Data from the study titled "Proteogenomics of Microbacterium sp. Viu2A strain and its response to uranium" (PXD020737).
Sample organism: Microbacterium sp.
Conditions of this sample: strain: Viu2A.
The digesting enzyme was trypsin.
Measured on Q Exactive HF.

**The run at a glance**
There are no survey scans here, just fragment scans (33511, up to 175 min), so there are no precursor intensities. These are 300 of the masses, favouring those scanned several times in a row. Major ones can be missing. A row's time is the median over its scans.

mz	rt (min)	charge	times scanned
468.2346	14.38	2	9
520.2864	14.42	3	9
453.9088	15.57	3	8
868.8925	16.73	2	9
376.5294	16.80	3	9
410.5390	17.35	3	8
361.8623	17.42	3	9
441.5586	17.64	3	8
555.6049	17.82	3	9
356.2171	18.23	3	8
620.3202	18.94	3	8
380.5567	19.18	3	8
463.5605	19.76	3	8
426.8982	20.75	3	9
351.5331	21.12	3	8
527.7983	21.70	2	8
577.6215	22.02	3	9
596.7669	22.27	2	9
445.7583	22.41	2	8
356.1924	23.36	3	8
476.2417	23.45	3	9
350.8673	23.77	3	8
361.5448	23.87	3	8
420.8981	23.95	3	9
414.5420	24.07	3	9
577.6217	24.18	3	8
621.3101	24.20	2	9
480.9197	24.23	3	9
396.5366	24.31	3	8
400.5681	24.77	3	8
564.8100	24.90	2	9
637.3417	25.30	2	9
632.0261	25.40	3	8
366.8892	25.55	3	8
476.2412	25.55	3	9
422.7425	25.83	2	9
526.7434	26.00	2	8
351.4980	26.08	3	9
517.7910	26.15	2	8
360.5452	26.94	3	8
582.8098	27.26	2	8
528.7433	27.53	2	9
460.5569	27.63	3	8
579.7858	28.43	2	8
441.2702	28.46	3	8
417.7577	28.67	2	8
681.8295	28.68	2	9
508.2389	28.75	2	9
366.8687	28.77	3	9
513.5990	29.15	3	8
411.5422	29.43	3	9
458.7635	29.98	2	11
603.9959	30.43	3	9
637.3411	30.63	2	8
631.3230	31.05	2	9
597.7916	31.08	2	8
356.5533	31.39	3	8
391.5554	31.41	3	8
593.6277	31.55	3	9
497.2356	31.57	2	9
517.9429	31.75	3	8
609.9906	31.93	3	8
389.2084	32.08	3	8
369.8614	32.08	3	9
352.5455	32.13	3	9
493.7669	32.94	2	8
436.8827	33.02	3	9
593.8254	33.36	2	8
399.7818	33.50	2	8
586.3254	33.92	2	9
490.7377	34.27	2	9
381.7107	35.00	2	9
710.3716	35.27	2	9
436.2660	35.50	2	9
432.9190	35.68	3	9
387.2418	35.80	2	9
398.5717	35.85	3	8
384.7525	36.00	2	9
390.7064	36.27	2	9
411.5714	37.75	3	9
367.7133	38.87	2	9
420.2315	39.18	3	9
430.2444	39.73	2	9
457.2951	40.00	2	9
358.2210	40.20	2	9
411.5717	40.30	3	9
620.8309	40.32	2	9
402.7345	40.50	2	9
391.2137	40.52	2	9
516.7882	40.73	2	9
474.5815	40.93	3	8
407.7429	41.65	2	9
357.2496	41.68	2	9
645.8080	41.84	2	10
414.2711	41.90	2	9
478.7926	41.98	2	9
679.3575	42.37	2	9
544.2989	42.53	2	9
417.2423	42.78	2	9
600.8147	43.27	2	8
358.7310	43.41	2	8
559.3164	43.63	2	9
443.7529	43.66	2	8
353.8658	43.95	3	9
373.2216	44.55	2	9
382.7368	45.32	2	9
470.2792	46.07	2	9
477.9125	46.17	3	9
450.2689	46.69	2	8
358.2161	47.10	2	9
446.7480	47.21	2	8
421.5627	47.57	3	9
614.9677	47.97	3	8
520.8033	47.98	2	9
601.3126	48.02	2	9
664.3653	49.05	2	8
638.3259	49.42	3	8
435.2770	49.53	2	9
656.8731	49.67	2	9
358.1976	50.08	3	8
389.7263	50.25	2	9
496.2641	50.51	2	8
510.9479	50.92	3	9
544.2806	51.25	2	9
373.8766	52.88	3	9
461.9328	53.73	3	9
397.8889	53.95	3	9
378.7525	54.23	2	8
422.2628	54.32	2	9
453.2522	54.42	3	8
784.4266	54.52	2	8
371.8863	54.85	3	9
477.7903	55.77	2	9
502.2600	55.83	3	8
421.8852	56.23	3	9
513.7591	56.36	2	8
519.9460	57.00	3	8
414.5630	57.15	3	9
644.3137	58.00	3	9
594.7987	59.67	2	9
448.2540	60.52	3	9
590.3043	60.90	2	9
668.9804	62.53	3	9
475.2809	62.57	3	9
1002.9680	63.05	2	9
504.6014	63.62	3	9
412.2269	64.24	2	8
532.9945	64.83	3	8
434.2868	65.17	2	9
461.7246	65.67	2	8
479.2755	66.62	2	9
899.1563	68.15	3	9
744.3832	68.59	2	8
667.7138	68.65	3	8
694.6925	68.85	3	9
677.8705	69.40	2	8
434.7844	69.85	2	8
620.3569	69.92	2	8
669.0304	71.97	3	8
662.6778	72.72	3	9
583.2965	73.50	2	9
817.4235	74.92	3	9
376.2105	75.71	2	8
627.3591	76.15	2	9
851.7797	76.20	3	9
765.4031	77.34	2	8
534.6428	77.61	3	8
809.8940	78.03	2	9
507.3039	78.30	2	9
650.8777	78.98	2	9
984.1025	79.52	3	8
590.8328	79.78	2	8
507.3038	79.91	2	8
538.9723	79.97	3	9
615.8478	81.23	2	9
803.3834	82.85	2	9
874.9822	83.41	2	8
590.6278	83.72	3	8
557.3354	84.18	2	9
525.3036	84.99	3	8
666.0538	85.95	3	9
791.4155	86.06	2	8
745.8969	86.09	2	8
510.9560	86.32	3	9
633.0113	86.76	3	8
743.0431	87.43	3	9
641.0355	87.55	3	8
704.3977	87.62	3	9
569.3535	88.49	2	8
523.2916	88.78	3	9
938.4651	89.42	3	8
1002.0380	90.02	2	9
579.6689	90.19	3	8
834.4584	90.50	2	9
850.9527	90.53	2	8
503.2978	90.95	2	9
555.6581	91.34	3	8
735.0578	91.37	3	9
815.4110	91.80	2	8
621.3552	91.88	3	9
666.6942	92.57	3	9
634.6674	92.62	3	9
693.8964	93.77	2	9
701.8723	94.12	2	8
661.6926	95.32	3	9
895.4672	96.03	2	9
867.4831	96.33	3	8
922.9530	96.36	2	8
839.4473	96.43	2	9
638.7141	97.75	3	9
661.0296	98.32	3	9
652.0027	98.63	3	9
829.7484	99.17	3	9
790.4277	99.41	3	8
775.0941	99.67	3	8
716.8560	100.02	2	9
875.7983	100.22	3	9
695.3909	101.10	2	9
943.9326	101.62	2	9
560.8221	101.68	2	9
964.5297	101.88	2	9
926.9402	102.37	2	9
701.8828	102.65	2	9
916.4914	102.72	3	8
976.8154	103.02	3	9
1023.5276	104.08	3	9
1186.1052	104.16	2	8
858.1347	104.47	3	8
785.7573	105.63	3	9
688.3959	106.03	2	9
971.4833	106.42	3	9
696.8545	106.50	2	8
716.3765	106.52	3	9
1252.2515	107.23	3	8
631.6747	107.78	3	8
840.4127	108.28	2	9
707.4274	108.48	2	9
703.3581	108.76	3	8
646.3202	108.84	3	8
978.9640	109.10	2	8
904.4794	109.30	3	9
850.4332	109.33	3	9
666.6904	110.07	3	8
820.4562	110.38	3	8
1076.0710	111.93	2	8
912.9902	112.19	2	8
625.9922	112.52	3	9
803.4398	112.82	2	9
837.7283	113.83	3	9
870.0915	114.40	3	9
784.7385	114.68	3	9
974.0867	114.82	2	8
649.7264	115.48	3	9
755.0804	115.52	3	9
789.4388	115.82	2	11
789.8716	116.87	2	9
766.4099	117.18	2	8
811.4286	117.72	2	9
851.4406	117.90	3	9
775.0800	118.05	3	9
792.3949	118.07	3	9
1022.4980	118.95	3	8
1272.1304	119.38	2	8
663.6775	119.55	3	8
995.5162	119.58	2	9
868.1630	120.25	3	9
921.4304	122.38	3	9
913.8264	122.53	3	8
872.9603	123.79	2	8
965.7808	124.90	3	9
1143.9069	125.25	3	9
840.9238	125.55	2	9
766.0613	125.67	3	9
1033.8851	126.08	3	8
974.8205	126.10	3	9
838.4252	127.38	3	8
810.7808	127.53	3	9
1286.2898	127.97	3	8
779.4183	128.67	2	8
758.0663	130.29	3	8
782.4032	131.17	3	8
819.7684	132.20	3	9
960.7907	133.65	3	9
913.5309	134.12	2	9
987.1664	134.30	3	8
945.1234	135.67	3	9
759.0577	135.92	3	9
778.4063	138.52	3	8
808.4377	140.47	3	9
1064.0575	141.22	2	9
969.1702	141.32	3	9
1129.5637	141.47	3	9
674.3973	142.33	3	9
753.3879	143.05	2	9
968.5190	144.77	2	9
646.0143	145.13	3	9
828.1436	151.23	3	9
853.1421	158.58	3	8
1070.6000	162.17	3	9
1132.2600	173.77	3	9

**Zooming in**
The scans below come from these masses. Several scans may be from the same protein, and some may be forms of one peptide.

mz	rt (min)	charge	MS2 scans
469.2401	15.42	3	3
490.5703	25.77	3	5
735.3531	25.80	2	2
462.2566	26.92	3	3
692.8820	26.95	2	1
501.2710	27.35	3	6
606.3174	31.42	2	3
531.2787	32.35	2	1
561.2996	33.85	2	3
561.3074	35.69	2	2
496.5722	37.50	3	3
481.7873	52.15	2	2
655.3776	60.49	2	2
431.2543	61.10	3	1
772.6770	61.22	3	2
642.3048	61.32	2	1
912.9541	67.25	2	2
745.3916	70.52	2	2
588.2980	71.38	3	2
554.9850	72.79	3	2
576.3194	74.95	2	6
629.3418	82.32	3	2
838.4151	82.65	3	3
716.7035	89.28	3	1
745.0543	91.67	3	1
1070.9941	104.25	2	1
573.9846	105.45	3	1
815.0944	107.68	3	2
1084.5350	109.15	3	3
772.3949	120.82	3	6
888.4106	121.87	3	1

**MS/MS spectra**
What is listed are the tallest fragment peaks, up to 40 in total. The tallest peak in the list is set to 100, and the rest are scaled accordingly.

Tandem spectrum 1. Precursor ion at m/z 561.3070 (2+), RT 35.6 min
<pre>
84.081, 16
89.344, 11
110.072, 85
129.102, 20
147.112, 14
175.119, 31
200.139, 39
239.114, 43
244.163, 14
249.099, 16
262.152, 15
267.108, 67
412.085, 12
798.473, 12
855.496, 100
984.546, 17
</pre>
Match: HEGPAGIALTR, 90%
Fragment assignments:
  855.496 y9
  110.072 immonium H
  267.108 b2
  239.114 a2
  175.119 y1
  984.546 y10
  249.099 b2-H2O
  798.473 y8

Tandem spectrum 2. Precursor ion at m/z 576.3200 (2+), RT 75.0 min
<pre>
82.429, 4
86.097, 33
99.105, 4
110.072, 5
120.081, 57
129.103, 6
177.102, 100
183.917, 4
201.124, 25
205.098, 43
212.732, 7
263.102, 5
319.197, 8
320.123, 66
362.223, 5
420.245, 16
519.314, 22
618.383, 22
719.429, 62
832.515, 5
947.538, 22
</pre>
Match: GFDITVVTTAK, 99%
Fragment assignments:
  177.102 a2
  320.123 b3
  719.429 y7
  120.081 immonium F
  205.098 b2
  86.097 immonium L/I
  201.124 y2-NH3
  519.314 y5
  618.383 y6
  947.538 y9
  420.245 y4
  319.197 y3
  129.103 y1-H2O
  263.102 int(FD)
  832.515 y8

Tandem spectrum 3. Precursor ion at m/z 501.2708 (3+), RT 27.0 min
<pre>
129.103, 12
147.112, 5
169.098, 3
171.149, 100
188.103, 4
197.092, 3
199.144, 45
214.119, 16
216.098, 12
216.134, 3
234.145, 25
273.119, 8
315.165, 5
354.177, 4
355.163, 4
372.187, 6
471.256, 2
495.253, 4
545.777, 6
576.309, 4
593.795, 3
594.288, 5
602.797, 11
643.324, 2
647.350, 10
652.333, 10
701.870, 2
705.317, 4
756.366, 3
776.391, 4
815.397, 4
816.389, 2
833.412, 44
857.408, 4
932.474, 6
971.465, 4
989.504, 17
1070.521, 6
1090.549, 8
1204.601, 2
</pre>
Match: VVVNTGVGEAARDSK, 99%
Fragment assignments:
  171.149 a2
  199.144 b2
  833.412 y8
  234.145 y2
  989.504 y10
  214.119 int(VN)
  129.103 y1-H2O
  216.098 int(NT)
  602.797 y12²⁺
  652.333 y13²⁺
  647.350 y6
  1090.549 y11
  273.119 int(NTG)
  545.777 y11²⁺
  372.187 int(VNTG)
  932.474 y9
  594.288 y12-NH3²⁺
  147.112 y1
  315.165 int(VNT)
  188.103 int(NT-CO)
  776.391 y7
  576.309 y5
  495.253 y10²⁺
  815.397 y8-H2O
  593.795 y12-H2O²⁺
  216.134 y2-H2O
  816.389 y8-NH3
  643.324 y13-H2O²⁺
  701.870 y14²⁺
  1204.601 y12

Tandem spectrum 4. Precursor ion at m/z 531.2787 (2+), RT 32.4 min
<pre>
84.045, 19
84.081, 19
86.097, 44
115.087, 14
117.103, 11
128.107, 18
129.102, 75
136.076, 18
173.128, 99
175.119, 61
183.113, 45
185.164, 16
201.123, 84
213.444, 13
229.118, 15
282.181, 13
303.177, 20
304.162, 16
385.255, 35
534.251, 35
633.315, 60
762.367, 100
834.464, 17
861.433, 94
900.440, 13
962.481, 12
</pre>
Match: VTVEVTEER, 99%
Fragment assignments:
  762.367 y6
  173.128 a2
  861.433 y7
  201.123 b2
  175.119 y1
  633.315 y5
  183.113 b2-H2O
  534.251 y4
  84.045 immonium E-H2O
  304.162 y2
  229.118 int(VE)
  282.181 b3-H2O
  962.481 y8

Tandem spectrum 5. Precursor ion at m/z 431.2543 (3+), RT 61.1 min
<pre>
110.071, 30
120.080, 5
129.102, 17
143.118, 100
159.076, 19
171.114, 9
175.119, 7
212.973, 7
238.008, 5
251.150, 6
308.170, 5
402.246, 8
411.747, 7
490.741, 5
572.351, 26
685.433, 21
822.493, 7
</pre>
Match: GIEAVHLAVGVAR, 99%
Fragment assignments:
  143.118 a2
  110.071 immonium H
  572.351 y6
  685.433 y7
  171.114 b2
  402.246 y4
  411.747 y8²⁺
  822.493 y8
  175.119 y1
  251.150 int(HL)
  308.170 int(AVH)

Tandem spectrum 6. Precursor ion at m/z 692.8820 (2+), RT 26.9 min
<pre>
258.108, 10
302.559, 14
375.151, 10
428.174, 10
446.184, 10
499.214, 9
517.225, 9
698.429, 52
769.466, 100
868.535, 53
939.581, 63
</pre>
Match: ASTDAAVAGKIQPR, 90%
Fragment assignments:
  769.466 y7
  939.581 y9
  868.535 y8
  698.429 y6
  375.151 b4
  258.108 int(DAA)
  428.174 b5-H2O
  446.184 b5
  499.214 b6-H2O
  517.225 b6

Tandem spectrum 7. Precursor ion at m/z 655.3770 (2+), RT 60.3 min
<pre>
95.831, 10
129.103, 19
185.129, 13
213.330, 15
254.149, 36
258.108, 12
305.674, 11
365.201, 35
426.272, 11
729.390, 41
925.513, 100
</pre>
Match: LASLPVPPSTTAR, 90%
Fragment assignments:
  925.513 y9
  729.390 y7
  254.149 b3-H2O
  365.201 y7²⁺
  185.129 b2

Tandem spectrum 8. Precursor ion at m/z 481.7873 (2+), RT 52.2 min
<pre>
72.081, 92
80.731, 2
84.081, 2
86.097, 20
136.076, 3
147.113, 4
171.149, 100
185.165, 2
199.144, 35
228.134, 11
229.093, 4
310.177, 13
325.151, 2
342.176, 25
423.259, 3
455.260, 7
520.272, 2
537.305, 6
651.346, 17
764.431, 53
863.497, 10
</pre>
Match: VVLNNLYK, 99%
Fragment assignments:
  171.149 a2
  72.081 immonium V
  764.431 y6
  199.144 b2
  342.176 int(LNN)
  86.097 immonium L/I
  651.346 y5
  310.177 y2
  228.134 int(LN)
  863.497 y7
  455.260 int(LNNL)
  537.305 y4
  147.113 y1
  229.093 int(NN)
  423.259 y3
  136.076 immonium Y
  84.081 immonium K-NH3
  520.272 y4-NH3

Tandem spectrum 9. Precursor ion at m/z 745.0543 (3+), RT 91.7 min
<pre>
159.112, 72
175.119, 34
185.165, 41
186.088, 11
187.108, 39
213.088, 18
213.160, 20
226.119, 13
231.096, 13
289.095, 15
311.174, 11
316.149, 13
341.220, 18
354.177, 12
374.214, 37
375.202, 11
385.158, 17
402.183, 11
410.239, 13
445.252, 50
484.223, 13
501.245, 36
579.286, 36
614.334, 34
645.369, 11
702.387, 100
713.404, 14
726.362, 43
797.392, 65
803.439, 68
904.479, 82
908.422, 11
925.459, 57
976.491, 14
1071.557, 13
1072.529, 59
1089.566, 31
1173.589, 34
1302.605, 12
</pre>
Match: none found
Seems to contain ions of: VIQC[Carbamidomethyl]IVFDPAGQTTGSLAGAAR, 3+, precursor 744.72. Ions: y1 175.119, b2 213.160, b3 341.220, y4 374.214, y5 445.252, b4 501.245, b5 614.334, y7 645.369, y8 702.387, b6 713.404, y9 803.439, y10 904.479, y12 1089.566

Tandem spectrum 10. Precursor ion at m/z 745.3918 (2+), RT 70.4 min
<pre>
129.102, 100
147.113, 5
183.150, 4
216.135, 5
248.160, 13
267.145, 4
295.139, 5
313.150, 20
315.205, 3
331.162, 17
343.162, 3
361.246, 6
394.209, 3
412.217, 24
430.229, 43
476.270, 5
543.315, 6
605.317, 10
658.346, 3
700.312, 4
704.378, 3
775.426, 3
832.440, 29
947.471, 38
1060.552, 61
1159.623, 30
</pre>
Match: DSKVIDGAVEDLTK, 99%
Fragment assignments:
  129.102 y1-H2O
  1060.552 y10
  430.229 b4
  947.471 y9
  1159.623 y11
  832.440 y8
  412.217 b4-H2O
  313.150 b3-H2O
  331.162 b3
  248.160 y2
  605.317 y5
  361.246 y3
  543.315 b5
  147.113 y1
  216.135 int(SK)
  476.270 y4
  343.162 int(DGAV)
  658.346 b6
  704.378 y6
  315.205 int(SKV)
  775.426 y7

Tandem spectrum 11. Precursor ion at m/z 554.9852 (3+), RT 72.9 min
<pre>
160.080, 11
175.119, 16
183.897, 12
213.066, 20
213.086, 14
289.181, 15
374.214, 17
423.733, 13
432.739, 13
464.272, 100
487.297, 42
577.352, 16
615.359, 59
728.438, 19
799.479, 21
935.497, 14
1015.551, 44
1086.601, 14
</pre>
Match: RVAHLASEALQLAQR, 99%
Fragment assignments:
  464.272 b4
  615.359 y5
  1015.551 y9
  487.297 y4
  799.479 y7
  728.438 y6
  374.214 y3
  577.352 b5
  175.119 y1
  289.181 b5²⁺
  1086.601 y10
  935.497 b9
  432.739 b8²⁺
  423.733 b8-H2O²⁺

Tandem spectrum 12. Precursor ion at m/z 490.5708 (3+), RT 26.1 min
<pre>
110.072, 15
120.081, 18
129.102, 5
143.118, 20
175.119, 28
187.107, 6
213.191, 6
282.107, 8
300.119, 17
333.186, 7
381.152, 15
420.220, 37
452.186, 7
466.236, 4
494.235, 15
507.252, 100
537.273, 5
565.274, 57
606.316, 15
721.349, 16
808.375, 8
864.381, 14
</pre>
Match: AGHDLAPSDVSSSAR, 99%
Fragment assignments:
  507.252 y5
  565.274 b6
  420.220 y4
  175.119 y1
  300.119 int(PSD)
  721.349 y7
  110.072 immonium H
  494.235 b5
  381.152 b4
  606.316 y6
  864.381 b9
  282.107 int(PSD-H2O)
  808.375 y8
  333.186 y3
  187.107 int(VS)
  537.273 a6

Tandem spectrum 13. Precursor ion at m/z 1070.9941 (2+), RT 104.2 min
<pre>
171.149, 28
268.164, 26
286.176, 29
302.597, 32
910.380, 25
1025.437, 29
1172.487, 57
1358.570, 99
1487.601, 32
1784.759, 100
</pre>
Match: VVSAPSLEWFDEQDAEYR, 90%
Fragment assignments:
  1784.759 y14
  1358.570 y10
  1172.487 y9
  1487.601 y11
  286.176 b3
  1025.437 y8
  171.149 a2
  268.164 b3-H2O
  910.380 y7

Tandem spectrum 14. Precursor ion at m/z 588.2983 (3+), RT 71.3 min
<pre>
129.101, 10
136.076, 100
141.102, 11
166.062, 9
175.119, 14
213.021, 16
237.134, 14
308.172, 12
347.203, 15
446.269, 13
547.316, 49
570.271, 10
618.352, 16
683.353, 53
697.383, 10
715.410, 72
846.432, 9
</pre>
Match: VHAFDLYSDPATVATR, 99%
Fragment assignments:
  136.076 immonium Y
  715.410 y7
  683.353 b6
  547.316 y5
  618.352 y6
  347.203 y3
  175.119 y1
  237.134 b2
  446.269 y4
  308.172 b3
  570.271 b5

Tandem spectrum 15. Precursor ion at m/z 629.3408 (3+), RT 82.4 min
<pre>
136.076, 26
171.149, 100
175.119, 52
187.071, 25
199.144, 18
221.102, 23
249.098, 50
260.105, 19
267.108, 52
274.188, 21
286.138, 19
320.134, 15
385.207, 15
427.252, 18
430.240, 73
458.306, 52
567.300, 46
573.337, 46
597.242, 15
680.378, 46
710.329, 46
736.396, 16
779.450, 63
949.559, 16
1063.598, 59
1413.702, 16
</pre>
Match: EHAMGAIINGIVLHGPTR, 70% / EHAMGAILNGIVLHGPTR, 25%
Fragment assignments, taking the likeliest candidate:
  430.240 y4
  779.450 y7
  1063.598 y10
  175.119 y1
  267.108 b2
  249.098 b2-H2O
  680.378 y6
  567.300 y5
  710.329 b7
  260.105 int(AMG)
  949.559 y9
  597.242 b6
  320.134 b3-H2O

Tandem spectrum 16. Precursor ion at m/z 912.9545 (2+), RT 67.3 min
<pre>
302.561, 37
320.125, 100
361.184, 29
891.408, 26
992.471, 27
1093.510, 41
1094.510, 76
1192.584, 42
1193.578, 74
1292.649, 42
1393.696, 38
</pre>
Relative to scan 2, the neutral mass is about 673.27 Da heavier. Shared peaks include that scan's b3. Shifted by that mass: that scan's y3 to 992.471 (y9 here), y4 to 1093.510 (y10 here), y5 to 1192.584 (y11 here).
Match: GFDITVVTTAKTDDEGR, 90%
Fragment assignments:
  320.125 b3
  1192.584 y11
  1093.510 y10
  361.184 y3
  992.471 y9
  891.408 y8

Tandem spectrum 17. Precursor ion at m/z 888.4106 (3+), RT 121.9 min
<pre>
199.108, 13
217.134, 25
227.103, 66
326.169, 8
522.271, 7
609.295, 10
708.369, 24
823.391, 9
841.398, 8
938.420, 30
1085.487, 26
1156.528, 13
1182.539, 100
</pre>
Match: IAVDPEESWEPEVPFDDVSAFER, 90%
Fragment assignments:
  1182.539 y10
  227.103 int(PE)
  938.420 y8
  1085.487 y9
  708.369 y6
  199.108 int(PE-CO)
  1156.528 b10
  609.295 y5
  823.391 y7
  326.169 int(PEV)
  841.398 b8
  522.271 y4

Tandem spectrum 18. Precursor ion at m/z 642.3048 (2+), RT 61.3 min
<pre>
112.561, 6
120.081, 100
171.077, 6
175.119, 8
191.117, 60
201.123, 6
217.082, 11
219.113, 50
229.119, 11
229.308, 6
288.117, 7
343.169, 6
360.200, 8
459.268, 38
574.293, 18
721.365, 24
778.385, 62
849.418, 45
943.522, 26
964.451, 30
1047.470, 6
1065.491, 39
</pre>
Match: FATDAGFDVANR, 99%
Fragment assignments:
  120.081 immonium F
  778.385 y7
  191.117 a2
  219.113 b2
  849.418 y8
  1065.491 y10
  459.268 y4
  964.451 y9
  721.365 y6
  574.293 y5
  217.082 int(TD)
  360.200 y3
  175.119 y1
  343.169 y3-NH3

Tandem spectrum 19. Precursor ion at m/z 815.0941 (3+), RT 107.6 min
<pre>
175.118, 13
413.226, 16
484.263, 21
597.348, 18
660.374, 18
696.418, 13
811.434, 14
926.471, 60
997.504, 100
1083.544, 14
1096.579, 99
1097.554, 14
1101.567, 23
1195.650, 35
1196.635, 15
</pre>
Match: KVLGFDPEQSFVVADDVIAHTR, 99%
Fragment assignments:
  997.504 y9
  1096.579 y10
  926.471 y8
  1195.650 y11
  1101.567 b10
  484.263 y4
  597.348 y5
  660.374 b6
  413.226 y3
  1083.544 b10-H2O
  811.434 y7
  696.418 y6
  175.118 y1

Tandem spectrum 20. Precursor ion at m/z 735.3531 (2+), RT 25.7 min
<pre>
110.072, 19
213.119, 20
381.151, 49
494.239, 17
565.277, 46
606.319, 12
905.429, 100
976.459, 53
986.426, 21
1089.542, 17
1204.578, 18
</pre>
Same neutral mass as scan 12, in a different charge state and at about the same time. Recurring here: that scan's b4, b5, b6 and y6.
Match: AGHDLAPSDVSSSAR, 90%
Fragment assignments:
  905.429 y9
  976.459 y10
  381.151 b4
  565.277 b6
  110.072 immonium H
  1204.578 y12
  494.239 b5
  1089.542 y11
  606.319 y6

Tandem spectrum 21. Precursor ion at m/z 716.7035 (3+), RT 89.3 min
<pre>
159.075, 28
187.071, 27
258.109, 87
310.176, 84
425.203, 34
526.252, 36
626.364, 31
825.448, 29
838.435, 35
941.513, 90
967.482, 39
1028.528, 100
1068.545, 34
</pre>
Match: QRIIDQANELEAQITDYK, 90%
Fragment assignments:
  310.176 y2
  967.482 y8
  526.252 y4
  838.435 y7
  1068.545 b9
  425.203 y3
  626.364 b5
  825.448 b7

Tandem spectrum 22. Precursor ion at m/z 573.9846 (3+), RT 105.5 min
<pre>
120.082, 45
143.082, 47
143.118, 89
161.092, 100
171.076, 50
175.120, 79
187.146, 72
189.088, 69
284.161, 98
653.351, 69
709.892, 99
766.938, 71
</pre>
Match: STLLSNLFRDEVGLR, 90%
Fragment assignments:
  161.092 a2
  709.892 y12²⁺
  284.161 b3-H2O
  175.120 y1
  653.351 y11²⁺
  189.088 b2
  171.076 b2-H2O
  120.082 immonium F

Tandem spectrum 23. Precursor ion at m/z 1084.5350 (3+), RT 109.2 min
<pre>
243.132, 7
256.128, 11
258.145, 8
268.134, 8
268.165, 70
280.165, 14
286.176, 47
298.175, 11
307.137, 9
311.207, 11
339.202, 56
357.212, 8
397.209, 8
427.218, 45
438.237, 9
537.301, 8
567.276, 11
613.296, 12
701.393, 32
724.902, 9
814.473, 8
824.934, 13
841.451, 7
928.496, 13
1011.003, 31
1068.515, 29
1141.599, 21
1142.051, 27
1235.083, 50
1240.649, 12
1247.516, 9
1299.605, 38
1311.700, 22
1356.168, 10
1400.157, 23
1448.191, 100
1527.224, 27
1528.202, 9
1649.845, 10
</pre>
Match: VVSAPSLEWFDEQDAEYRESVLPASVTAR, 90%
Fragment assignments:
  1448.191 y25²⁺
  268.165 b3-H2O
  339.202 b4-H2O
  1235.083 y21²⁺
  286.176 b3
  427.218 int(PSLE)
  1299.605 y22²⁺
  701.393 y7
  1011.003 y18²⁺
  1068.515 y19²⁺
  1142.051 y20²⁺
  1527.224 y27²⁺
  280.165 int(PSL-H2O)
  824.934 y15²⁺
  613.296 int(PSLEW)
  298.175 int(PSL)
  256.128 int(SAP)
  724.902 y13²⁺
  814.473 y8
  357.212 b4
  258.145 int(VSA)
  243.132 int(LE)

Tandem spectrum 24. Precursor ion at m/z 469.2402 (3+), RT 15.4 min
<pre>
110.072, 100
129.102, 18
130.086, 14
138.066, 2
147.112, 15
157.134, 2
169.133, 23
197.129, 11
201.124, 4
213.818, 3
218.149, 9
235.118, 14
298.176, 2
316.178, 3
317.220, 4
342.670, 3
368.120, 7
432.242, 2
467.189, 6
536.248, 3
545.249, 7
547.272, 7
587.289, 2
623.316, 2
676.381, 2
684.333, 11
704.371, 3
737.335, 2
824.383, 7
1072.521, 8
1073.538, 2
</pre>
Match: HPVTTSVHDDVAK, 99%
Fragment assignments:
  110.072 immonium H
  169.133 int(PV-CO)
  129.102 y1-H2O
  147.112 y1
  130.086 y1-NH3
  235.118 b2
  197.129 int(PV)
  684.333 y6
  218.149 y2
  1072.521 y10
  545.249 b10²⁺
  547.272 y5
  368.120 int(HDD)
  467.189 int(VHDD)
  201.124 y2-NH3
  317.220 y3
  704.371 b7-H2O
  342.670 y6²⁺
  316.178 b3-H2O
  536.248 b10-H2O²⁺
  623.316 b6
  298.176 int(PVT)
  432.242 y4

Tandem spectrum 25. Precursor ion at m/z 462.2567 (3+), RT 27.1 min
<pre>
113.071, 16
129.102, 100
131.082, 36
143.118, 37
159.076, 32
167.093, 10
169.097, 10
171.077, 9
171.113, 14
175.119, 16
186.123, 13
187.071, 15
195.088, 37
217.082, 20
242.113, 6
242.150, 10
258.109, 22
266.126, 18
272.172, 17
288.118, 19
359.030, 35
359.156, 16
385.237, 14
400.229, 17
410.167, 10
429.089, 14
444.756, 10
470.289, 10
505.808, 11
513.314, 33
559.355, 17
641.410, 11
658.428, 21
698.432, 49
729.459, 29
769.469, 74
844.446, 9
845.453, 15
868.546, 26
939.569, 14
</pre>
Same neutral mass as scan 6, at another charge and at about the same time. Shared peaks include scan 6's y6, y7 and y9.
Match: ASTDAAVAGKIQPR, 99%
Fragment assignments:
  769.469 y7
  698.432 y6
  143.118 int(AV-CO)
  131.082 a2
  513.314 y4
  159.076 b2
  258.109 int(DAA)
  217.082 int(TD)
  288.118 int(TDA)
  272.172 y2
  400.229 y3
  359.156 int(TDAA)
  175.119 y1
  187.071 int(DA)
  385.237 y7²⁺
  939.569 y9
  171.113 int(AV)
  186.123 int(GK)
  505.808 y10²⁺
  641.410 y5
  470.289 y9²⁺
  242.150 int(IQ)
  242.113 b3-H2O

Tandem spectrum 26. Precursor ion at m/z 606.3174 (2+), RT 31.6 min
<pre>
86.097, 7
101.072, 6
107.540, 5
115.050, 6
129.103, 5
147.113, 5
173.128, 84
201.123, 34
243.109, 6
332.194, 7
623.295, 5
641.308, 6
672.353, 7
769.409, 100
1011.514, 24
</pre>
Match: SLGGQPPEAVEK, 90%
Fragment assignments:
  769.409 y7
  173.128 a2
  201.123 b2
  1011.514 y10
  672.353 y6
  86.097 immonium L/I
  115.050 int(GG)
  243.109 int(GGQ)
  101.072 immonium Q
  147.113 y1
  129.103 y1-H2O

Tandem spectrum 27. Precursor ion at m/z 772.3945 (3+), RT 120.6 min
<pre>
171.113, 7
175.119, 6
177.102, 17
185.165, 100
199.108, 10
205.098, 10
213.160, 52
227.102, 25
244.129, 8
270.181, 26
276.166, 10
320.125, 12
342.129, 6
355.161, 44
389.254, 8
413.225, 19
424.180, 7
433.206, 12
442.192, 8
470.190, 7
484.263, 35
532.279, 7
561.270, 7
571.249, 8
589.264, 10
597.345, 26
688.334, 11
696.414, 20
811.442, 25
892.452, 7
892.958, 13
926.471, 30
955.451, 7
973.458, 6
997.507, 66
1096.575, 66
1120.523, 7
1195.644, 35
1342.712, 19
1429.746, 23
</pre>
Relative to scan 19, the neutral mass is about 128.10 Da lighter. The peaks in common include scan 19's y4, y5, y6, y7, y8, y9, y10 and y11. Moved by the same mass: scan 19's b6 to 532.279 (b5 here), b10 to 973.458 (b9 here).
Match: VLGFDPEQSFVVADDVIAHTR, 99%
Fragment assignments:
  185.165 a2
  997.507 y9
  1096.575 y10
  213.160 b2
  355.161 int(PEQ)
  1195.644 y11
  484.263 y4
  926.471 y8
  597.345 y5
  270.181 b3
  811.442 y7
  227.102 int(PE)
  1429.746 y13
  696.414 y6
  413.225 y3
  1342.712 y12
  177.102 int(GF-CO)
  892.958 y16²⁺ iso1
  433.206 int(LGFD)
  320.125 int(GFD)
  688.334 int(PEQSFV)
  276.166 y2
  589.264 int(PEQSF)
  205.098 int(GF)
  199.108 int(PE-CO)
  442.192 int(PEQS)
  532.279 b5
  1120.523 b10
  470.190 int(DPEQ)
  892.452 y16²⁺
  171.113 int(LG)
  955.451 b9-H2O
  175.119 y1
  973.458 b9
  342.129 int(DPE)

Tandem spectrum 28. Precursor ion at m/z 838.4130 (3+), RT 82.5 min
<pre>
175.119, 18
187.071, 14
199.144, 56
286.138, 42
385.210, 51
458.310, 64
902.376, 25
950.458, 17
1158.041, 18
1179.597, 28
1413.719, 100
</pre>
Match: VVGEVMGQYHPHGDSAIYDALVR, 90%
Fragment assignments:
  1413.719 y13
  458.310 y4
  199.144 b2
  385.210 b4
  286.138 int(VGE)
  1179.597 y11
  1158.041 y21²⁺
  175.119 y1
  187.071 int(GE)

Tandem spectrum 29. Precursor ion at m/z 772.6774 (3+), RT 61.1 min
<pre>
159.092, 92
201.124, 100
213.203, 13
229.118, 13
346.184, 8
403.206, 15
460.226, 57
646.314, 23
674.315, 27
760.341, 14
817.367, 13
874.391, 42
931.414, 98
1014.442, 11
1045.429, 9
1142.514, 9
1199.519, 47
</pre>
Match: DIDSSRPQDQGWGGGGGWGGGGGR, 99%
Fragment assignments:
  201.124 a2
  931.414 y12
  159.092 immonium W
  460.226 y6
  1199.519 b11
  874.391 y11
  674.315 b6
  646.314 y7
  403.206 y5
  760.341 y9
  229.118 b2
  817.367 y10
  1014.442 b9
  1142.514 b10
  346.184 y4

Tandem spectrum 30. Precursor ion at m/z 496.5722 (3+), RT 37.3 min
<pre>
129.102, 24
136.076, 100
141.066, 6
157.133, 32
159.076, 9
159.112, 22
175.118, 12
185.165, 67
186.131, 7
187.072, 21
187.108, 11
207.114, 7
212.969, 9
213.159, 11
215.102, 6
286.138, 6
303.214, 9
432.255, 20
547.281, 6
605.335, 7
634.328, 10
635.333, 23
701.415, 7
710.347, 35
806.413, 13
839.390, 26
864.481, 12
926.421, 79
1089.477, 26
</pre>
Match: IVDAYSEYDEKR, 99%
Fragment assignments:
  136.076 immonium Y
  926.421 y7
  185.165 a2
  710.347 y5
  839.390 y6
  1089.477 y8
  187.072 int(DA)
  432.255 y3
  175.118 y1
  213.159 b2
  187.108 int(VD-CO)
  159.076 int(DA-CO)
  303.214 y2
  215.102 int(VD)
  547.281 y4
  286.138 int(VDA)

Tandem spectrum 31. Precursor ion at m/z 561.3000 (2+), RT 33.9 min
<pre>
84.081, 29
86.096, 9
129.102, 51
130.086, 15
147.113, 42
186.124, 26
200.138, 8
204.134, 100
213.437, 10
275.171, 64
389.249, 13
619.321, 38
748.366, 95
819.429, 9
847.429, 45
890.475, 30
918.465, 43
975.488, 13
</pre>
Match: RAYLDEVAGK, 99%
Fragment assignments:
  204.134 y2
  748.366 b6
  275.171 y3
  129.102 y1-H2O
  847.429 b7
  918.465 b8
  147.113 y1
  619.321 b5
  890.475 a8
  84.081 immonium K-NH3
  186.124 y2-H2O
  130.086 y1-NH3
  975.488 b9
  86.096 immonium L/I
  819.429 a7

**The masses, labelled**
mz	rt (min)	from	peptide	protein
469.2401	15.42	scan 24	HPVTTSVHDDVAK	coaBC
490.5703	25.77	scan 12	AGHDLAPSDVSSSAR	PhoH-like protein (A0A4Y4B337)
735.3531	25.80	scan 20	AGHDLAPSDVSSSAR	PhoH-like protein (A0A4Y4B337)
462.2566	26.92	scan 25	ASTDAAVAGKIQPR	rplE
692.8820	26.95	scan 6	ASTDAAVAGKIQPR	rplE
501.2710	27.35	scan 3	VVVNTGVGEAARDSK	rplE
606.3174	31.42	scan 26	SLGGQPPEAVEK	PhoH-like protein (A0A4Y4B337)
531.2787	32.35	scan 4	VTVEVTEER	Helix-turn-helix domain-containing protein (A0AAJ6ARS0)
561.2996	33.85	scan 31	RAYLDEVAGK	parB
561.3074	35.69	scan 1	HEGPAGIALTR	Transketolase (A0AAD4A0F8)
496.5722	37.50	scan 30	IVDAYSEYDEKR	PhoH-like protein (A0A4Y4B337)
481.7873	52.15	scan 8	VVLNNLYK	gyrA
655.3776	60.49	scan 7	LASLPVPPSTTAR	AAA family ATPase (A0AAJ5VEP0)
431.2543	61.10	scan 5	GIEAVHLAVGVAR	AAA family ATPase (A0AAJ5VEP0)
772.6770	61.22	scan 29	DIDSSRPQDQGWGGGGGWGGGGGR	Uncharacterized protein (A0ACD4B225)
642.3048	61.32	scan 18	FATDAGFDVANR	Acyl-CoA dehydrogenase family protein (A0AAJ6AML4)
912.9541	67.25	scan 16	GFDITVVTTAKTDDEGR	rplE
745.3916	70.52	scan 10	DSKVIDGAVEDLTK	rplE
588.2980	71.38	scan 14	VHAFDLYSDPATVATR	AAA family ATPase (A0AAJ5VEP0)
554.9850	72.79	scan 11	RVAHLASEALQLAQR	Uncharacterized protein (A0ACD4B225)
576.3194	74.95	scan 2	GFDITVVTTAK	rplE
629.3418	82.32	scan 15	EHAMGAIINGIVLHGPTR (I or L uncertain)	Transketolase (A0AAD4A0F8)
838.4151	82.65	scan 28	VVGEVMGQYHPHGDSAIYDALVR	gyrA
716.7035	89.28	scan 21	QRIIDQANELEAQITDYK	gyrA
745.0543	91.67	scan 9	unlabelled	-
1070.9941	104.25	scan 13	VVSAPSLEWFDEQDAEYR	Transketolase (A0AAD4A0F8)
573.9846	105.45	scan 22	STLLSNLFRDEVGLR	AAA family ATPase (A0AAJ5VEP0)
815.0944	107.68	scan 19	KVLGFDPEQSFVVADDVIAHTR	Transketolase (A0AAD4A0F8)
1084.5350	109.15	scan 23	VVSAPSLEWFDEQDAEYRESVLPASVTAR	Transketolase (A0AAD4A0F8)
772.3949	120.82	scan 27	VLGFDPEQSFVVADDVIAHTR	Transketolase (A0AAD4A0F8)
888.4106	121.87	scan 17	IAVDPEESWEPEVPFDDVSAFER	AAA family ATPase (A0AAJ5VEP0)

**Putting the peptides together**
- Scans 1, 13, 15, 19, 23 and 27: 6 peptides of Transketolase (F6W70_09390, A0AAD4A0F8, Microbacterium maritypicum). These scans cover residues 290-311, 433-450, 532-542 and 611-639 of its 703 residues.
- Scans 2, 3, 6, 10, 16 and 25: 5 peptides of 50S ribosomal protein L5 (rplE, A0ACD4B3S2, Microbacterium maritypicum). These scans cover residues 2-15, 46-71 and 163-179 of its 196 residues.
- Scans 5, 7, 14, 17 and 22: 5 peptides of AAA family ATPase (PWF71_12555, A0AAJ5VEP0, Microbacterium maritypicum). These scans cover residues 68-82, 103-115, 408-420, 852-874 and 1178-1193 of its 1222 residues.
- Scans 8, 21 and 28: 3 peptides of DNA gyrase subunit A (gyrA, A0A4Y4B5T4, Microbacterium maritypicum). These scans cover residues 77-99, 326-333 and 449-466 of its 851 residues.
- Scans 11 and 29: 2 peptides of Uncharacterized protein (NMQ05_11275, A0ACD4B225, Microbacterium maritypicum). These scans cover residues 377-415 of its 442 residues.
- Scans 12, 20, 26 and 30: 3 peptides of PhoH-like protein (F6W70_09560, A0A4Y4B337, Microbacterium maritypicum). These scans cover residues 11-22, 85-99 and 322-333 of its 370 residues.